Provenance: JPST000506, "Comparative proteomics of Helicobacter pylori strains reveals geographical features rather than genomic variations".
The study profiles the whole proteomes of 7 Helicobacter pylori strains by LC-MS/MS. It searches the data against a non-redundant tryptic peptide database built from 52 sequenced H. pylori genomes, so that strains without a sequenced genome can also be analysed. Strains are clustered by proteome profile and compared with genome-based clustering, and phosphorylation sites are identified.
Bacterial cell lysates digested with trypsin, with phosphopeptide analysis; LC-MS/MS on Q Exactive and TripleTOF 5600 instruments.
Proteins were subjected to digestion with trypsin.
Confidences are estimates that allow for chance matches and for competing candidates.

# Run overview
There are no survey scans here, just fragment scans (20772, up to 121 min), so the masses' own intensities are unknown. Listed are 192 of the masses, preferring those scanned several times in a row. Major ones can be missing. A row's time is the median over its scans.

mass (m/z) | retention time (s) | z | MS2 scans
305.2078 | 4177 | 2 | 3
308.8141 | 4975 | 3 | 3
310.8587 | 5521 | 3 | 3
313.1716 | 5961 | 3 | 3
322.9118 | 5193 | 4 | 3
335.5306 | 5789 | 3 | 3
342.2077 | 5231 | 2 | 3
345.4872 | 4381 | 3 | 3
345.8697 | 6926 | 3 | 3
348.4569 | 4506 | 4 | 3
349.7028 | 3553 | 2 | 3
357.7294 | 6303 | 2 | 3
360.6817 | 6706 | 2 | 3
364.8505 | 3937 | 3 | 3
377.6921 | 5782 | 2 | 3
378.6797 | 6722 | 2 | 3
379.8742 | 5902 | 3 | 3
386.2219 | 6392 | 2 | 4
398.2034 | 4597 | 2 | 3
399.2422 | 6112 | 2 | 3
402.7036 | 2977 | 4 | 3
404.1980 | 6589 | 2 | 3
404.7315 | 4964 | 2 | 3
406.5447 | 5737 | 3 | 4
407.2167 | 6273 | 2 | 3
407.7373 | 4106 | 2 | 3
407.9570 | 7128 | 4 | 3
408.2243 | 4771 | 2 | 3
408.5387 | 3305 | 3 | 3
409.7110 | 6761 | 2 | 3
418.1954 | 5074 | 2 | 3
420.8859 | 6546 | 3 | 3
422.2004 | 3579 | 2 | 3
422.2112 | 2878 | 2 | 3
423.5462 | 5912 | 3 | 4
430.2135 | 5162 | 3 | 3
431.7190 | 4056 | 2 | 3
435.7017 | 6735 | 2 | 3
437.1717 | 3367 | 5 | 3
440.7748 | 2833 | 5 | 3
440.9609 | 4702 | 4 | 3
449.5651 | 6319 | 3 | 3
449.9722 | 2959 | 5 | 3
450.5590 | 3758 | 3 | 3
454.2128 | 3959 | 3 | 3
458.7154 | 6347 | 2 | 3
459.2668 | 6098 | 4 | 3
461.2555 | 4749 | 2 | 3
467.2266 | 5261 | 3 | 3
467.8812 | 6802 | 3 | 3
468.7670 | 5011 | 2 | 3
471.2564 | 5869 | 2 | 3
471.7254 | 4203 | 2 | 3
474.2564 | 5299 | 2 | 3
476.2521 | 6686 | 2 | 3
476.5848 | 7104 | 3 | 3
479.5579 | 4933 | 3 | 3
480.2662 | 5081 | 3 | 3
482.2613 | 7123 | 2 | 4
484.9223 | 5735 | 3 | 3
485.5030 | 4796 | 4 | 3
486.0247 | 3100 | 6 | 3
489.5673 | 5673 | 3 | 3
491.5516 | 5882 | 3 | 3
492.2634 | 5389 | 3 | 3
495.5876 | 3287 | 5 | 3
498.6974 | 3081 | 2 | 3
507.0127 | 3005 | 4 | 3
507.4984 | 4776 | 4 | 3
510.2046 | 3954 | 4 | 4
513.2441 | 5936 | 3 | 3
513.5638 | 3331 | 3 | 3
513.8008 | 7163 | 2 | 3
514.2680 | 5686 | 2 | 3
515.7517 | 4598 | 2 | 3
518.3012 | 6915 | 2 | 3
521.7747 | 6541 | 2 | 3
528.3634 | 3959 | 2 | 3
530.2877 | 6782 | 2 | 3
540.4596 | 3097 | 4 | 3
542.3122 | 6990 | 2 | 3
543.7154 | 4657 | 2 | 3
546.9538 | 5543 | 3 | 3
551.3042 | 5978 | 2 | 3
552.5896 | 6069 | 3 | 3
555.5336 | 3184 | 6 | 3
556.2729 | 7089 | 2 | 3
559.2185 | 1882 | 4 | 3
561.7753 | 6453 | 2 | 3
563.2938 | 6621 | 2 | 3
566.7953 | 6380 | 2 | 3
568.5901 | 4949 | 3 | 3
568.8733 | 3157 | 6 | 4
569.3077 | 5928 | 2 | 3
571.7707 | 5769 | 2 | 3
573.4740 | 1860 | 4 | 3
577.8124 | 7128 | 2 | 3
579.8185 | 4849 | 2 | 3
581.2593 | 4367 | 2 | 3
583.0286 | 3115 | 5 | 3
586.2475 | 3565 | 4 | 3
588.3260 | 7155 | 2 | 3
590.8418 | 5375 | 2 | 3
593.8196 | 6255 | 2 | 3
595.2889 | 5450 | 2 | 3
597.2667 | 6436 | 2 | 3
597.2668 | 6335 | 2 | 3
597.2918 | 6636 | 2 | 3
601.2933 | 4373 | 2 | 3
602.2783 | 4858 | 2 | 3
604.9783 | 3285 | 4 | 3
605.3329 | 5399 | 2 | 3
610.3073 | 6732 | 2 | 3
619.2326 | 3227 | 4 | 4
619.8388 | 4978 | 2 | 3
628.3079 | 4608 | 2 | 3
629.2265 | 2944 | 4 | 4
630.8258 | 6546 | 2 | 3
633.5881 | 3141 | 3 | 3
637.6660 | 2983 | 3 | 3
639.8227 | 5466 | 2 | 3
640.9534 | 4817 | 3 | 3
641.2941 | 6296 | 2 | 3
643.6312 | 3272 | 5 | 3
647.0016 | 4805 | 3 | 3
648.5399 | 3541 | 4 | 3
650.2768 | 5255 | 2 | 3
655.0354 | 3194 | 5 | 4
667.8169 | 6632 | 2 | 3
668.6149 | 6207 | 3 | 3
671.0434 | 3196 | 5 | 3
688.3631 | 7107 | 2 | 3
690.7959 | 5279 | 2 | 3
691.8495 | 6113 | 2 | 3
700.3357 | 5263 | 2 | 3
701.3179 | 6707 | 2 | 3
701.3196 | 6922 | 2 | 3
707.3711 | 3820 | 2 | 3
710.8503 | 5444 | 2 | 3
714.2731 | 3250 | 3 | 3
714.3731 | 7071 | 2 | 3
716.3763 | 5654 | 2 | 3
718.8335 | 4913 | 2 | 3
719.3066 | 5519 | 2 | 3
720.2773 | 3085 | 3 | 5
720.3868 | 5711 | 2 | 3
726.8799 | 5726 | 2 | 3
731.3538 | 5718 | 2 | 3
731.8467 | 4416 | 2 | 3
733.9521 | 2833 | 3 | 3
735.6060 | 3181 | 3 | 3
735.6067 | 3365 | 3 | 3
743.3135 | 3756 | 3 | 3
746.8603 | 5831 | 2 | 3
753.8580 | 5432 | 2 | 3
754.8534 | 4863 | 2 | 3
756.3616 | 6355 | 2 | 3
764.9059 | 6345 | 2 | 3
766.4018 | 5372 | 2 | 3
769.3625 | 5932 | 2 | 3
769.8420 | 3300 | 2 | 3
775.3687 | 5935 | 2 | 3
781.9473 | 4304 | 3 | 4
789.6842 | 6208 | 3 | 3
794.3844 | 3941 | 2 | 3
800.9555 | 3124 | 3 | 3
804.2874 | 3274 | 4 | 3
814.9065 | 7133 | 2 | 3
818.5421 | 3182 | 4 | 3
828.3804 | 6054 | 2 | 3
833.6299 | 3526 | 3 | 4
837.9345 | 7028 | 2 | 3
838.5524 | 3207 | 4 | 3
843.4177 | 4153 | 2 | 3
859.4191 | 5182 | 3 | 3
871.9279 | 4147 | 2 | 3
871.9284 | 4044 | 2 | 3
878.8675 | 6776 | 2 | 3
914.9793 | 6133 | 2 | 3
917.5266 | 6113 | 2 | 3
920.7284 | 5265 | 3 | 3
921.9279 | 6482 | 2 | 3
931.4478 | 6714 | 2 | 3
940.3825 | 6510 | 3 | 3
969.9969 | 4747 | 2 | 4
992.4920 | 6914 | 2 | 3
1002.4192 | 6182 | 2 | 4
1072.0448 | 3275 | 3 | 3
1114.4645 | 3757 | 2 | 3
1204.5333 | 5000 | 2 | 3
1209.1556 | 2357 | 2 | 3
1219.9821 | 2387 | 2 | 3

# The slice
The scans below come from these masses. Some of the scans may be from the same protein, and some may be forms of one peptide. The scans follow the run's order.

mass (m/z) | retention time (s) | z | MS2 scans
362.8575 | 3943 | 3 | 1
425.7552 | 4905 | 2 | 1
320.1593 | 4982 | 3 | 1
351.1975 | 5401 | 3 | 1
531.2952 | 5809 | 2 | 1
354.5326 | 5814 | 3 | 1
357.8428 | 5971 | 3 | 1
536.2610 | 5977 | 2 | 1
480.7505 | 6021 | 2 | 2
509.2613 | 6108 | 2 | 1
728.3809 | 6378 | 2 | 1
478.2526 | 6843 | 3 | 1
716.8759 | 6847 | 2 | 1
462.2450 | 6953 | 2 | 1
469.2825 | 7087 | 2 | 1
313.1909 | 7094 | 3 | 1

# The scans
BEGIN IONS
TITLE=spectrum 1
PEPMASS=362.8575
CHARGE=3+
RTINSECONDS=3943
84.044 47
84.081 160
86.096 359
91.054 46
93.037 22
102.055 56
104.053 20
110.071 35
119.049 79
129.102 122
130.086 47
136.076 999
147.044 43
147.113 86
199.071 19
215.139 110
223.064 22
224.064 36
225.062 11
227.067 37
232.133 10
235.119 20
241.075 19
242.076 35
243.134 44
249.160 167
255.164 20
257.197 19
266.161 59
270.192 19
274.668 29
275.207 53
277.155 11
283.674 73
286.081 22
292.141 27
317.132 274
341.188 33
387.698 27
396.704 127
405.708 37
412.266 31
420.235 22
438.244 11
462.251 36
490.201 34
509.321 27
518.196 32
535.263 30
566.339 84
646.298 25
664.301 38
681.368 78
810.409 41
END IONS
Assigned peaks:
147.113: y1
275.207: y2
412.266: y3
509.321: y4
255.164: y4(2+)
566.339: y5
283.674: y5(2+)
681.368: y6
341.188: y6(2+)
810.409: y7
405.708: y7(2+)
462.251: y8(2+)
277.155: b2
129.102: y1-H2O
130.086: y1-NH3
257.197: y2-H2O
396.704: y7-H2O(2+)
249.160: a2
215.139: int LE-CO
235.119: int PH
243.134: int LE
266.161: int HK
292.141: int GPH
420.235: int GPHK
84.044: E-H2O immonium
84.081: K-NH3 immonium
86.096: L/I immonium
102.055: E immonium
110.071: H immonium
136.076: Y immonium
Call: YLEDGPHKK (very high, 99%)

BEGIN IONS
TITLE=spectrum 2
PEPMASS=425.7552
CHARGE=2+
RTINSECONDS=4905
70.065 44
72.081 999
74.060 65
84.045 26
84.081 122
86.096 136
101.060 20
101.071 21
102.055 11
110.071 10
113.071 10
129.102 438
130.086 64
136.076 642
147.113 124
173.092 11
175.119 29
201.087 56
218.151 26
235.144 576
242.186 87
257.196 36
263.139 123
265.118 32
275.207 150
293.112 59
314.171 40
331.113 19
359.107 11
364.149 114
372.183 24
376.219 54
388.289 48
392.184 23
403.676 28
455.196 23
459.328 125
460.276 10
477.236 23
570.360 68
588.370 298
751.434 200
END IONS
Assigned peaks:
147.113: y1
275.207: y2
388.289: y3
459.328: y4
588.370: y5
751.434: y6
376.219: y6(2+)
263.139: b2
392.184: b3
129.102: y1-H2O
130.086: y1-NH3
257.196: y2-H2O
570.360: y5-H2O
235.144: a2
173.092: int EA-CO
201.087: int EA
242.186: int LK
265.118: int YE-CO
293.112: int YE
314.171: int EAL
364.149: int YEA
477.236: int YEAL
72.081: V immonium
84.045: E-H2O immonium
84.081: K-NH3 immonium
86.096: L/I immonium
102.055: E immonium
136.076: Y immonium
Call: VYEALKK (very high, 99%)

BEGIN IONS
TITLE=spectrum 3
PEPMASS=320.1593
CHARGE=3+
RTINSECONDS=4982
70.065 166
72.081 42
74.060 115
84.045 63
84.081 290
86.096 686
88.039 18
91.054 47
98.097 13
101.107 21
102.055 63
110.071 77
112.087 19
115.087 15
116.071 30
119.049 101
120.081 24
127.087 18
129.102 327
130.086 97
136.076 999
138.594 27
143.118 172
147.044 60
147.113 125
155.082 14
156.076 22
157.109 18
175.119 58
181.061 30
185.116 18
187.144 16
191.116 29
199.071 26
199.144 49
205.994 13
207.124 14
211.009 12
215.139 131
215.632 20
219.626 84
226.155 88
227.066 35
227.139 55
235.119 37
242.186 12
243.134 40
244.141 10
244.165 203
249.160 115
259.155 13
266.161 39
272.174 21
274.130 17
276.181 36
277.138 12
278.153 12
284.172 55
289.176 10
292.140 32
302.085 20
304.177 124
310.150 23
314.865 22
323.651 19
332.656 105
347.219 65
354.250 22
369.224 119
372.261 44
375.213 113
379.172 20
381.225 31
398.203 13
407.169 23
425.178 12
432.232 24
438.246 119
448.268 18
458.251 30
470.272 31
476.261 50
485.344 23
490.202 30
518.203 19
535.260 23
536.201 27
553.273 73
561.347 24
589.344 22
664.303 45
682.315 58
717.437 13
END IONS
Relative to scan 1, this peptide measures about 128.09 Da lighter. Recurring here: scan 1's y1. Moved by the same mass, divided by the ion's charge: that scan's y3 to 284.172 (y2 here), y4 to 381.225 (y3 here), y4(2+) to 191.116 (y3(2+) here), y5 to 438.246 (y4 here), y5(2+) to 219.626 (y4(2+) here).
Assigned peaks:
147.113: y1
74.060: y1(2+)
284.172: y2
381.225: y3
191.116: y3(2+)
438.246: y4
219.626: y4(2+)
553.273: y5
277.138: y5(2+)
682.315: y6
398.203: y7(2+)
129.102: y1-H2O
130.086: y1-NH3
266.161: y2-H2O
535.260: y5-H2O
664.303: y6-H2O
332.656: y6-H2O(2+)
249.160: a2
127.087: int GP-CO
155.082: int GP
207.124: int PH-CO
215.139: int LE-CO
235.119: int PH
243.134: int LE
292.140: int GPH
407.169: int DGPH
70.065: P immonium
84.045: E-H2O immonium
84.081: K-NH3 immonium
86.096: L/I immonium
88.039: D immonium
101.107: K immonium
102.055: E immonium
110.071: H immonium
136.076: Y immonium
Call: YLEDGPHK (very high, 99%)
Further peaks fit a co-eluting peptide: RFATLKPK/3 at m/z 320.87, with y2 244.165, b2 304.177, y3 372.261, b3 375.213, b4 476.261, y4 485.344, b5 589.344, b6 717.437

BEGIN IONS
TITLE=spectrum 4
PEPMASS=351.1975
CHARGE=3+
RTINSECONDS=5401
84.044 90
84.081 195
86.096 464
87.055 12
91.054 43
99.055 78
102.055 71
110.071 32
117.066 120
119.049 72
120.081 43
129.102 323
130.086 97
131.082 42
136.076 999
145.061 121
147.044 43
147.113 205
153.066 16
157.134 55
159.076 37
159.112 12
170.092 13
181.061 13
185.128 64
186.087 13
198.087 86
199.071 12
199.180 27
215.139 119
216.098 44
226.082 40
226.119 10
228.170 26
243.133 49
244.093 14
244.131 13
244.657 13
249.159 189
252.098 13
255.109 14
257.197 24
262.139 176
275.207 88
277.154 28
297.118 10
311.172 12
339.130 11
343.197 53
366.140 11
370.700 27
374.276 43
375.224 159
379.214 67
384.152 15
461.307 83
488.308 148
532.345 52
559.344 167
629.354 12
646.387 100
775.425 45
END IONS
Assigned peaks:
147.113: y1
275.207: y2
374.276: y3
461.307: y4
532.345: y5
646.387: y6
775.425: y7
277.154: b2
129.102: y1-H2O
130.086: y1-NH3
257.197: y2-H2O
629.354: y6-NH3
379.214: y7-H2O(2+)
249.159: a2
131.082: int AS-CO
159.076: int AS
186.087: int NA
215.139: int LE-CO
216.098: int EN-CO
226.082: int EN-H2O
228.170: int VK
243.133: int LE
244.093: int EN
84.044: E-H2O immonium
84.081: K-NH3 immonium
86.096: L/I immonium
87.055: N immonium
102.055: E immonium
136.076: Y immonium
Call: YLENASVKK (very high, 99%)

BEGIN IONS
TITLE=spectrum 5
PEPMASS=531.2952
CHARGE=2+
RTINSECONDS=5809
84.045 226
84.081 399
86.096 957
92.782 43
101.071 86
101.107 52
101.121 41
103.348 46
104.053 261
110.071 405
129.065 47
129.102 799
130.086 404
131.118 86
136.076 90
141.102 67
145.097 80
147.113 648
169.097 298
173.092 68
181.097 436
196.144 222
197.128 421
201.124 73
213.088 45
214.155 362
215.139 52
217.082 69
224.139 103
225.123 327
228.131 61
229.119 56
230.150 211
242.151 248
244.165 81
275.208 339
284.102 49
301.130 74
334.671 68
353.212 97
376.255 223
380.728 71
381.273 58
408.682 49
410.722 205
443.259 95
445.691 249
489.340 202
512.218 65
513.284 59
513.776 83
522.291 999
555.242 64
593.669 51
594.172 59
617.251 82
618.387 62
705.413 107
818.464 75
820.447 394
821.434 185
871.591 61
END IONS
Assigned peaks:
147.113: y1
275.208: y2
376.255: y3
489.340: y4
618.387: y5
705.413: y6
353.212: y6(2+)
820.447: y7
410.722: y7(2+)
242.151: b2
129.102: y1-H2O
130.086: y1-NH3
224.139: b2-H2O
225.123: b2-NH3
555.242: b5-H2O
101.071: a1
214.155: a2
522.291: p-H2O(2+)
197.128: int IT-H2O
201.124: int LD-CO
215.139: int IT
217.082: int SE
229.119: int LD
230.150: int TK
84.045: E-H2O immonium
84.081: K-NH3 immonium
86.096: L/I immonium
101.107: K immonium
Call: QLDSEITKK (very high, 99%)

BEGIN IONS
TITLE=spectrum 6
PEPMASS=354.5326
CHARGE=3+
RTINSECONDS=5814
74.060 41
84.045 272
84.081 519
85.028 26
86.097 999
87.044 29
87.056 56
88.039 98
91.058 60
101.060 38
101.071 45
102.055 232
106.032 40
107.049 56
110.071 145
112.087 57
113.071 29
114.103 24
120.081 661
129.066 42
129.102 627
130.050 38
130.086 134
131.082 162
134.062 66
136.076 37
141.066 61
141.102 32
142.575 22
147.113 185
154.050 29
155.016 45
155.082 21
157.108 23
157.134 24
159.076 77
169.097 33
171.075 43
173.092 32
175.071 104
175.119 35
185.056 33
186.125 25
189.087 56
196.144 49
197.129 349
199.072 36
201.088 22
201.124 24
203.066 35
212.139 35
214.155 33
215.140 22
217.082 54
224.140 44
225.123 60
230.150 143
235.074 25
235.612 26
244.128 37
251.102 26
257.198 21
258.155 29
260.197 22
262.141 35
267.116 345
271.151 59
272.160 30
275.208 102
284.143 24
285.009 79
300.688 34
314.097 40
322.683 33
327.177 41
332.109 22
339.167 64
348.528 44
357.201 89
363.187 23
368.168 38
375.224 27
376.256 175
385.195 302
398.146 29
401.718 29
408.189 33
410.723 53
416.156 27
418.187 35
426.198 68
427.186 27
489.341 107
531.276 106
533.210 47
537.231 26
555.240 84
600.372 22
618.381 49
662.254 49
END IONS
Same neutral mass as scan 5, at another charge and at about the same time. The peaks in common include scan 5's y1, y2, y3, y4, y5 and y7(2+).
Assigned peaks:
147.113: y1
74.060: y1(2+)
275.208: y2
376.256: y3
489.341: y4
618.381: y5
410.723: y7(2+)
129.102: y1-H2O
130.086: y1-NH3
257.198: y2-H2O
600.372: y5-H2O
300.688: y5-H2O(2+)
401.718: y7-H2O(2+)
224.140: b2-H2O
225.123: b2-NH3
339.167: b3-H2O
426.198: b4-H2O
427.186: b4-NH3
555.240: b5-H2O
101.071: a1
214.155: a2
348.528: p-H2O(3+)
314.097: int DSE-H2O
332.109: int DSE
84.045: E-H2O immonium
84.081: K-NH3 immonium
86.097: L/I immonium
88.039: D immonium
102.055: E immonium
Call: QLDSEITKK (very high, 99%)

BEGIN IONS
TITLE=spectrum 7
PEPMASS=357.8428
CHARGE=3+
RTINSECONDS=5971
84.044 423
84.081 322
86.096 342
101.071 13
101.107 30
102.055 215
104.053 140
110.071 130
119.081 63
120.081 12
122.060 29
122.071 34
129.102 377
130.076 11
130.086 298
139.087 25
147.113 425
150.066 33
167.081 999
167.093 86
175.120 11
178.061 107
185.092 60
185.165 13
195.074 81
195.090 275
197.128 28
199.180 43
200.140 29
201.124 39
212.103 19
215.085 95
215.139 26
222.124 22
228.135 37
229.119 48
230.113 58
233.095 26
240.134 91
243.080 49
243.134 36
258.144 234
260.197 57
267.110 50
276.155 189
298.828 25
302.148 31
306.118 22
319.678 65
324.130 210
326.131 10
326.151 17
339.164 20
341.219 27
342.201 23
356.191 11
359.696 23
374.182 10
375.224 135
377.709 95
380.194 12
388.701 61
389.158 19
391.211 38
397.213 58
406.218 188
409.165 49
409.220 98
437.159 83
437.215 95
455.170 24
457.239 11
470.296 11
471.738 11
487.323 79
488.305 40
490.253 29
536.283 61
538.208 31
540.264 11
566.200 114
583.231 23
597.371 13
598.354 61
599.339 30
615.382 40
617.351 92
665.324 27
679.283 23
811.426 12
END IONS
Assigned peaks:
147.113: y1
276.155: y2
375.224: y3
488.305: y4
617.351: y5
377.709: y6(2+)
811.426: y7
406.218: y7(2+)
471.738: y8(2+)
455.170: b4
129.102: y1-H2O
130.086: y1-NH3
258.144: y2-H2O
470.296: y4-H2O
599.339: y5-H2O
397.213: y7-H2O(2+)
243.080: b2-H2O
437.159: b4-H2O
566.200: b5-H2O
679.283: b6-H2O
102.055: a1
233.095: a2
306.118: int GHE-H2O
324.130: int GHE
342.201: int EIV
380.194: int HEI
437.215: int GHEI
84.044: E-H2O immonium
84.081: K-NH3 immonium
86.096: L/I immonium
101.107: K immonium
104.053: M immonium
110.071: H immonium
Call: EMGHEIVEK (very high, 99%)

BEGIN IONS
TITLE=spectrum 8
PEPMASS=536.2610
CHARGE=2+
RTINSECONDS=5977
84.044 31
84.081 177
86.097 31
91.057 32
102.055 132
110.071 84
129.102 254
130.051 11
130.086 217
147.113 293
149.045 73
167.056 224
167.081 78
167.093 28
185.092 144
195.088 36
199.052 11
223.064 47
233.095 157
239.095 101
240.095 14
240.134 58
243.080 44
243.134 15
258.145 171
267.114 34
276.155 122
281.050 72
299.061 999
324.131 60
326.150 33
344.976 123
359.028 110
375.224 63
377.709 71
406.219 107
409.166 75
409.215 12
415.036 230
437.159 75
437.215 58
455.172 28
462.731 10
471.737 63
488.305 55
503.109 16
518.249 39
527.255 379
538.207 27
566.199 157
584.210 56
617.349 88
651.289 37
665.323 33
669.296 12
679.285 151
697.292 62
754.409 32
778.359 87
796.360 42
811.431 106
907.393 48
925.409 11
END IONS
The same neutral mass as scan 7, at another charge and at about the same time. The peaks in common include that scan's y2, y3, y4, y5, y6(2+), y7, y7(2+) and y8(2+).
Assigned peaks:
147.113: y1
276.155: y2
375.224: y3
488.305: y4
617.349: y5
754.409: y6
377.709: y6(2+)
811.431: y7
406.219: y7(2+)
471.737: y8(2+)
455.172: b4
584.210: b5
697.292: b6
796.360: b7
925.409: b8
129.102: y1-H2O
130.086: y1-NH3
258.145: y2-H2O
462.731: y8-H2O(2+)
243.080: b2-H2O
437.159: b4-H2O
566.199: b5-H2O
679.285: b6-H2O
778.359: b7-H2O
907.393: b8-H2O
102.055: a1
233.095: a2
527.255: p-H2O(2+)
167.093: int GH-CO
195.088: int GH
243.134: int EI
324.131: int GHE
437.215: int GHEI
84.044: E-H2O immonium
84.081: K-NH3 immonium
86.097: L/I immonium
110.071: H immonium
Call: EMGHEIVEK (very high, 99%)

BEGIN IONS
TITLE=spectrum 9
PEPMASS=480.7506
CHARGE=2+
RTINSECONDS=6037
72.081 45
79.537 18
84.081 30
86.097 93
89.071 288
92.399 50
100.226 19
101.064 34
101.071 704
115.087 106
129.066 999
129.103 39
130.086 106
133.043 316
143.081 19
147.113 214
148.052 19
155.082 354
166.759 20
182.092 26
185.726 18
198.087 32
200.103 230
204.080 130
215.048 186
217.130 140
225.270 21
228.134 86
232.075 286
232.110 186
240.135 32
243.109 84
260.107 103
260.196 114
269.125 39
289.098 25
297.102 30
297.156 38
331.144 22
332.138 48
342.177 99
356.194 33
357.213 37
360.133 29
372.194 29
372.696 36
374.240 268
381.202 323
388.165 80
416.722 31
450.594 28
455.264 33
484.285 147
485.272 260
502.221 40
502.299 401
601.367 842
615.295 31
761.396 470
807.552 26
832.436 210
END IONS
Assigned peaks:
147.113: y1
260.196: y2
374.240: y3
502.299: y4
601.367: y5
761.396: y6
381.202: y6(2+)
832.436: y7
416.722: y7(2+)
129.066: b2
200.103: b3
360.133: b4
129.103: y1-H2O
130.086: y1-NH3
357.213: y3-NH3
484.285: y4-H2O
485.272: y4-NH3
182.092: b3-H2O
101.071: a2
332.138: a4
115.087: int AA-CO
143.081: int AA
204.080: int AC(+57.02)-CO
228.134: int VQ
232.075: int AC(+57.02)
232.110: int C(+57.02)V-CO
243.109: int QN
260.107: int C(+57.02)V
331.144: int AC(+57.02)V
342.177: int VQN
356.194: int QNL
388.165: int C(+57.02)VQ
455.264: int VQNL
72.081: V immonium
84.081: K-NH3 immonium
86.097: L/I immonium
133.043: C(cam) immonium
Call: GAAC(+57.02)VQNLK (very high, 99%)

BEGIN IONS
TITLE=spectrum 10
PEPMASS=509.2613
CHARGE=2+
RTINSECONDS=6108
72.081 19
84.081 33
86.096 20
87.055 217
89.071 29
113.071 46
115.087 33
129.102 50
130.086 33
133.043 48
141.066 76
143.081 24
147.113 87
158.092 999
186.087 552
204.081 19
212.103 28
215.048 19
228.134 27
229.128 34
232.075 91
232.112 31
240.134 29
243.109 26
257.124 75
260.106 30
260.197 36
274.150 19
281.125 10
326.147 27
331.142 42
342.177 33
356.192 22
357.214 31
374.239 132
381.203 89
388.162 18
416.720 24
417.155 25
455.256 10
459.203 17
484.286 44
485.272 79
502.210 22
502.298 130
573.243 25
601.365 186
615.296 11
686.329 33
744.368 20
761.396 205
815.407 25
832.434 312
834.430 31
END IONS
Compared with scan 9, the neutral mass is about 57.02 Da heavier. The peaks in common include that scan's y2, y3, y4, y5, y6, y6(2+), y7 and y7(2+). Shifted by that mass: that scan's b2 to 186.087, b3 to 257.124, b4 to 417.155.
Assigned peaks:
147.113: y1
260.197: y2
374.239: y3
502.298: y4
601.365: y5
761.396: y6
381.203: y6(2+)
832.434: y7
416.720: y7(2+)
186.087: b2
257.124: b3
417.155: b4
129.102: y1-H2O
130.086: y1-NH3
357.214: y3-NH3
484.286: y4-H2O
485.272: y4-NH3
744.368: y6-NH3
815.407: y7-NH3
87.055: a1
158.092: a2
229.128: a3
115.087: int AA-CO
143.081: int AA
204.081: int AC(+57.02)-CO
228.134: int VQ
232.075: int AC(+57.02)
232.112: int C(+57.02)V-CO
243.109: int QN
260.106: int C(+57.02)V
331.142: int AC(+57.02)V
342.177: int VQN
356.192: int QNL
388.162: int C(+57.02)VQ
459.203: int AC(+57.02)VQ
502.210: int C(+57.02)VQN
72.081: V immonium
84.081: K-NH3 immonium
86.096: L/I immonium
133.043: C(cam) immonium
Call: (+57.02)-GAAC(+57.02)VQNLK (moderate, 70%)

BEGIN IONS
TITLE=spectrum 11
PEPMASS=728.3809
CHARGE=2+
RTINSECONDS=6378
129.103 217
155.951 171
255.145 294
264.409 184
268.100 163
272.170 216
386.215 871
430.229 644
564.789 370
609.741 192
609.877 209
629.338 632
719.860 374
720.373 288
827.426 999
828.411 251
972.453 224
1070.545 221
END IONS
Assigned peaks:
272.170: y2
386.215: y3
629.338: y5
564.789: y9(2+)
827.426: b7
1070.545: b9
255.145: y2-NH3
719.860: p-NH3(2+)
Call: LVDRDIDKDNPR (high, 90%)

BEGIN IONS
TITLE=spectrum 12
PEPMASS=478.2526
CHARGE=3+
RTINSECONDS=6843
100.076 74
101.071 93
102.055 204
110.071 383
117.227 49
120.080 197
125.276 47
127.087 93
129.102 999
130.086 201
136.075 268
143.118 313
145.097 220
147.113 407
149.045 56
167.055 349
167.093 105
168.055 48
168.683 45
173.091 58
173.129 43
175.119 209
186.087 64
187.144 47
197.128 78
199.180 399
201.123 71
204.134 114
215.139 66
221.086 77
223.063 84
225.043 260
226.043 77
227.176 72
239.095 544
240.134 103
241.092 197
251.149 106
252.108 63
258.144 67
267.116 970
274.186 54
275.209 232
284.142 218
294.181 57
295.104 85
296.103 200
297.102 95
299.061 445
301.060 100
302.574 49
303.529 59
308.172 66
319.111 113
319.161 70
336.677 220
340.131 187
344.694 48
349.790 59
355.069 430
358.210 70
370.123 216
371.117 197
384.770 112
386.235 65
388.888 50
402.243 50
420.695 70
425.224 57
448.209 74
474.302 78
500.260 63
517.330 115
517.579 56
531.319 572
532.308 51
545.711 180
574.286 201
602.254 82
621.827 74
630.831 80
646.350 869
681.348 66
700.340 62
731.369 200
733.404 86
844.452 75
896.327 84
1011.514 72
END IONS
Assigned peaks:
147.113: y1
275.209: y2
517.330: y4
733.404: y6
574.286: y9(2+)
630.831: y10(2+)
681.348: y11(2+)
173.091: b2
700.340: b6
129.102: y1-H2O
130.086: y1-NH3
386.235: y3-H2O
621.827: y10-H2O(2+)
145.097: a2
102.055: E immonium
110.071: H immonium
136.075: Y immonium
Call: ATLHNYSEIEKK (very high, 99%)

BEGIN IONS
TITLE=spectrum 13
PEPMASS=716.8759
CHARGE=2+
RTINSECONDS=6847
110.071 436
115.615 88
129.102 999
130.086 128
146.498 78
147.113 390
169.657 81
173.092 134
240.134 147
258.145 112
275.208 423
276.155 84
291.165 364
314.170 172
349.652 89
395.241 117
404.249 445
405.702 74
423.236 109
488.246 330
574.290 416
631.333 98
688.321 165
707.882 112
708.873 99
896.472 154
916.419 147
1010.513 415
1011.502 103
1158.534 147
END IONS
Same neutral mass as scan 12, in a different charge state and at about the same time. The peaks in common include scan 12's b2, y1, y2 and y9(2+).
Assigned peaks:
147.113: y1
275.208: y2
404.249: y3
896.472: y7
1010.513: y8
574.290: y9(2+)
173.092: b2
423.236: b4
916.419: b8
1158.534: b10
129.102: y1-H2O
130.086: y1-NH3
395.241: a4
240.134: int EK-H2O
258.145: int EK
110.071: H immonium
Call: ATLHNYSEIEKK (very high, 99%)

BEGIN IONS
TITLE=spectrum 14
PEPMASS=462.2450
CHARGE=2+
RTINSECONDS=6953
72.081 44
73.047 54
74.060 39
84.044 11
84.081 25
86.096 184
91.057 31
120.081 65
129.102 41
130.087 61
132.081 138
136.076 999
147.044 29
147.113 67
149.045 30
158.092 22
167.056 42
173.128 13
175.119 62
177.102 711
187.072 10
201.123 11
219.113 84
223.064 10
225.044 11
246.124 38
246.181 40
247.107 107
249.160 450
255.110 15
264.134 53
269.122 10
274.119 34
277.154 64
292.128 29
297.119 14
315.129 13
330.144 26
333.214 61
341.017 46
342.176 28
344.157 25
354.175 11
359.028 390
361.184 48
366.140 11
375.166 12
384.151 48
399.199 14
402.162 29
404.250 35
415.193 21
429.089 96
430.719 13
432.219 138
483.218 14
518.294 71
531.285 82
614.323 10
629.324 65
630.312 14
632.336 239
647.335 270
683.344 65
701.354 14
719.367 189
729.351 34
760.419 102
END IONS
Against scan 4, the neutral mass is about 128.10 Da lighter. The peaks in common include scan 4's b2 and y1. Moved by the same mass: that scan's y3 to 246.181 (y2 here), y4 to 333.214 (y3 here), y5 to 404.250 (y4 here), y6 to 518.294 (y5 here), y7 to 647.335 (y6 here).
Assigned peaks:
147.113: y1
246.181: y2
333.214: y3
404.250: y4
518.294: y5
647.335: y6
760.419: y7
277.154: b2
129.102: y1-H2O
130.087: y1-NH3
629.324: y6-H2O
630.312: y6-NH3
249.160: a2
297.119: int ENA-H2O
315.129: int ENA
402.162: int ENAS
72.081: V immonium
84.044: E-H2O immonium
84.081: K-NH3 immonium
86.096: L/I immonium
136.076: Y immonium
Call: YLENASVK (very high, 99%)

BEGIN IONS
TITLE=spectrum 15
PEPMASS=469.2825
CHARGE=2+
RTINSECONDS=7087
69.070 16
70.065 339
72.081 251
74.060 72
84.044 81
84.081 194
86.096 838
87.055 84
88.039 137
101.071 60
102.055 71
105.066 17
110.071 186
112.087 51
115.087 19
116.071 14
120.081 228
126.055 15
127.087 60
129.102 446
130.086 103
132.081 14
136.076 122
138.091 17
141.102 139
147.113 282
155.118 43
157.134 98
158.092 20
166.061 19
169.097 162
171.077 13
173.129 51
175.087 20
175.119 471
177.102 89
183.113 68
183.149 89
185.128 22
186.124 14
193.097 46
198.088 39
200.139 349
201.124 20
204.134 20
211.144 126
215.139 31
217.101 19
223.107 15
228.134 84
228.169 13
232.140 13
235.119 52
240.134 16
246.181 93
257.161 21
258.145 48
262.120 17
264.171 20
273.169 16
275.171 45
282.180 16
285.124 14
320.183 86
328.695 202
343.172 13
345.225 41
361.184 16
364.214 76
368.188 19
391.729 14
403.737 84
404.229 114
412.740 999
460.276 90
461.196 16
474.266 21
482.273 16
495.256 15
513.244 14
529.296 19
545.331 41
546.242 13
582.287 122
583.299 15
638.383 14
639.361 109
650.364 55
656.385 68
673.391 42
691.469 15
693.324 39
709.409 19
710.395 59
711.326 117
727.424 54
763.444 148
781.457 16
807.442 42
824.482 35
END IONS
Assigned peaks:
175.119: y1
656.385: y5
328.695: y5(2+)
727.424: y6
364.214: y6(2+)
412.740: y7(2+)
211.144: b2
282.180: b3
763.444: b7
158.092: y1-NH3
639.361: y5-NH3
320.183: y5-NH3(2+)
709.409: y6-H2O
710.395: y6-NH3
807.442: y7-NH3
403.737: y7-H2O(2+)
404.229: y7-NH3(2+)
264.171: b3-H2O
183.149: a2
460.276: p-H2O(2+)
141.102: int PA-CO
169.097: int PA
482.273: int PLRD
650.364: int PAPLRD
70.065: P immonium
86.096: L/I immonium
88.039: D immonium
112.087: R-NH3 immonium
Call: IPAPLRDR (moderate, 75%)

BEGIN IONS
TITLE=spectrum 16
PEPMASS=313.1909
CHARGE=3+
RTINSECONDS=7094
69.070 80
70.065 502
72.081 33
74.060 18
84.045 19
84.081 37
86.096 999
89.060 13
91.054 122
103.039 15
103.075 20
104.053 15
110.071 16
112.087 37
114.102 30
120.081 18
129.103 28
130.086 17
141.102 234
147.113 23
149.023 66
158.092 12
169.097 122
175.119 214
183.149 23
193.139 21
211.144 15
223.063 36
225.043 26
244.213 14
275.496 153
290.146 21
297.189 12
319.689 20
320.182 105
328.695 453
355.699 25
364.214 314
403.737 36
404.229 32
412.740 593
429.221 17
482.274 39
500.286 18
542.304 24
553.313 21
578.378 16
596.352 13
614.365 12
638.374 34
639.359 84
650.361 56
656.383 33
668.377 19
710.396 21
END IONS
Assigned peaks:
175.119: y1
290.146: y2
656.383: y5
328.695: y5(2+)
364.214: y6(2+)
412.740: y7(2+)
275.496: y7(3+)
211.144: b2
158.092: y1-NH3
429.221: y3-NH3
542.304: y4-NH3
638.374: y5-H2O
639.359: y5-NH3
319.689: y5-H2O(2+)
320.182: y5-NH3(2+)
710.396: y6-NH3
355.699: y6-NH3(2+)
403.737: y7-H2O(2+)
404.229: y7-NH3(2+)
183.149: a2
141.102: int PA-CO
169.097: int PA
482.274: int PLRD
650.361: int PAPLRD
70.065: P immonium
86.096: L/I immonium
112.087: R-NH3 immonium
Call: IPAPLRDR (very high, 99%)

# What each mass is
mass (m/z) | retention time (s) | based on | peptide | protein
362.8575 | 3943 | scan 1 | YLEDGPHKK | a variant or close relative of lon
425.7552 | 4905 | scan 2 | VYEALKK | leuS
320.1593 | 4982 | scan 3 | YLEDGPHK | a variant or close relative of lon
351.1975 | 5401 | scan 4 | YLENASVKK | leuS
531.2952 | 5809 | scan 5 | QLDSEITKK | ligA
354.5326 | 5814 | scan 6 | QLDSEITKK | ligA
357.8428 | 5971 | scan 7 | EMGHEIVEK | gatA
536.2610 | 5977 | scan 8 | EMGHEIVEK | gatA
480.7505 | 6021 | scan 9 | GAAC(+57.02)VQNLK | cagA
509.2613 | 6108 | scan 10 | (+57.02)-GAAC(+57.02)VQNLK (uncertain) | cagA, if the peptide is right
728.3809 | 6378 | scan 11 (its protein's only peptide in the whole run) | LVDRDIDKDNPR | 4-hydroxybenzoate polyprenyltransferase (A0AAC8N3B1) (rests on one peptide)
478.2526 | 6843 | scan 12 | ATLHNYSEIEKK | ligA
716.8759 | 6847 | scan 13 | ATLHNYSEIEKK | ligA
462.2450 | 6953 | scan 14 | YLENASVK | leuS
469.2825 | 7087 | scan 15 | IPAPLRDR (uncertain) | lon, if the peptide is right
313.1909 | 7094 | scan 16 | IPAPLRDR | lon

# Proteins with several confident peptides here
- Scans 1, 3 and 16: 3 peptides of Lon protease (lon, P55995) or of its close relatives. Scan 15 may belong here too.
- Scans 2, 4 and 14: 3 peptides of Leucine--tRNA ligase (leuS, P56457). These scans cover residues 658-664 and 784-792 of its 806 residues.
- Scans 5, 6, 12 and 13: 2 peptides of DNA ligase (ligA, A0AAW9KSF7). These scans cover residues 203-211 and 348-359 of its 656 residues.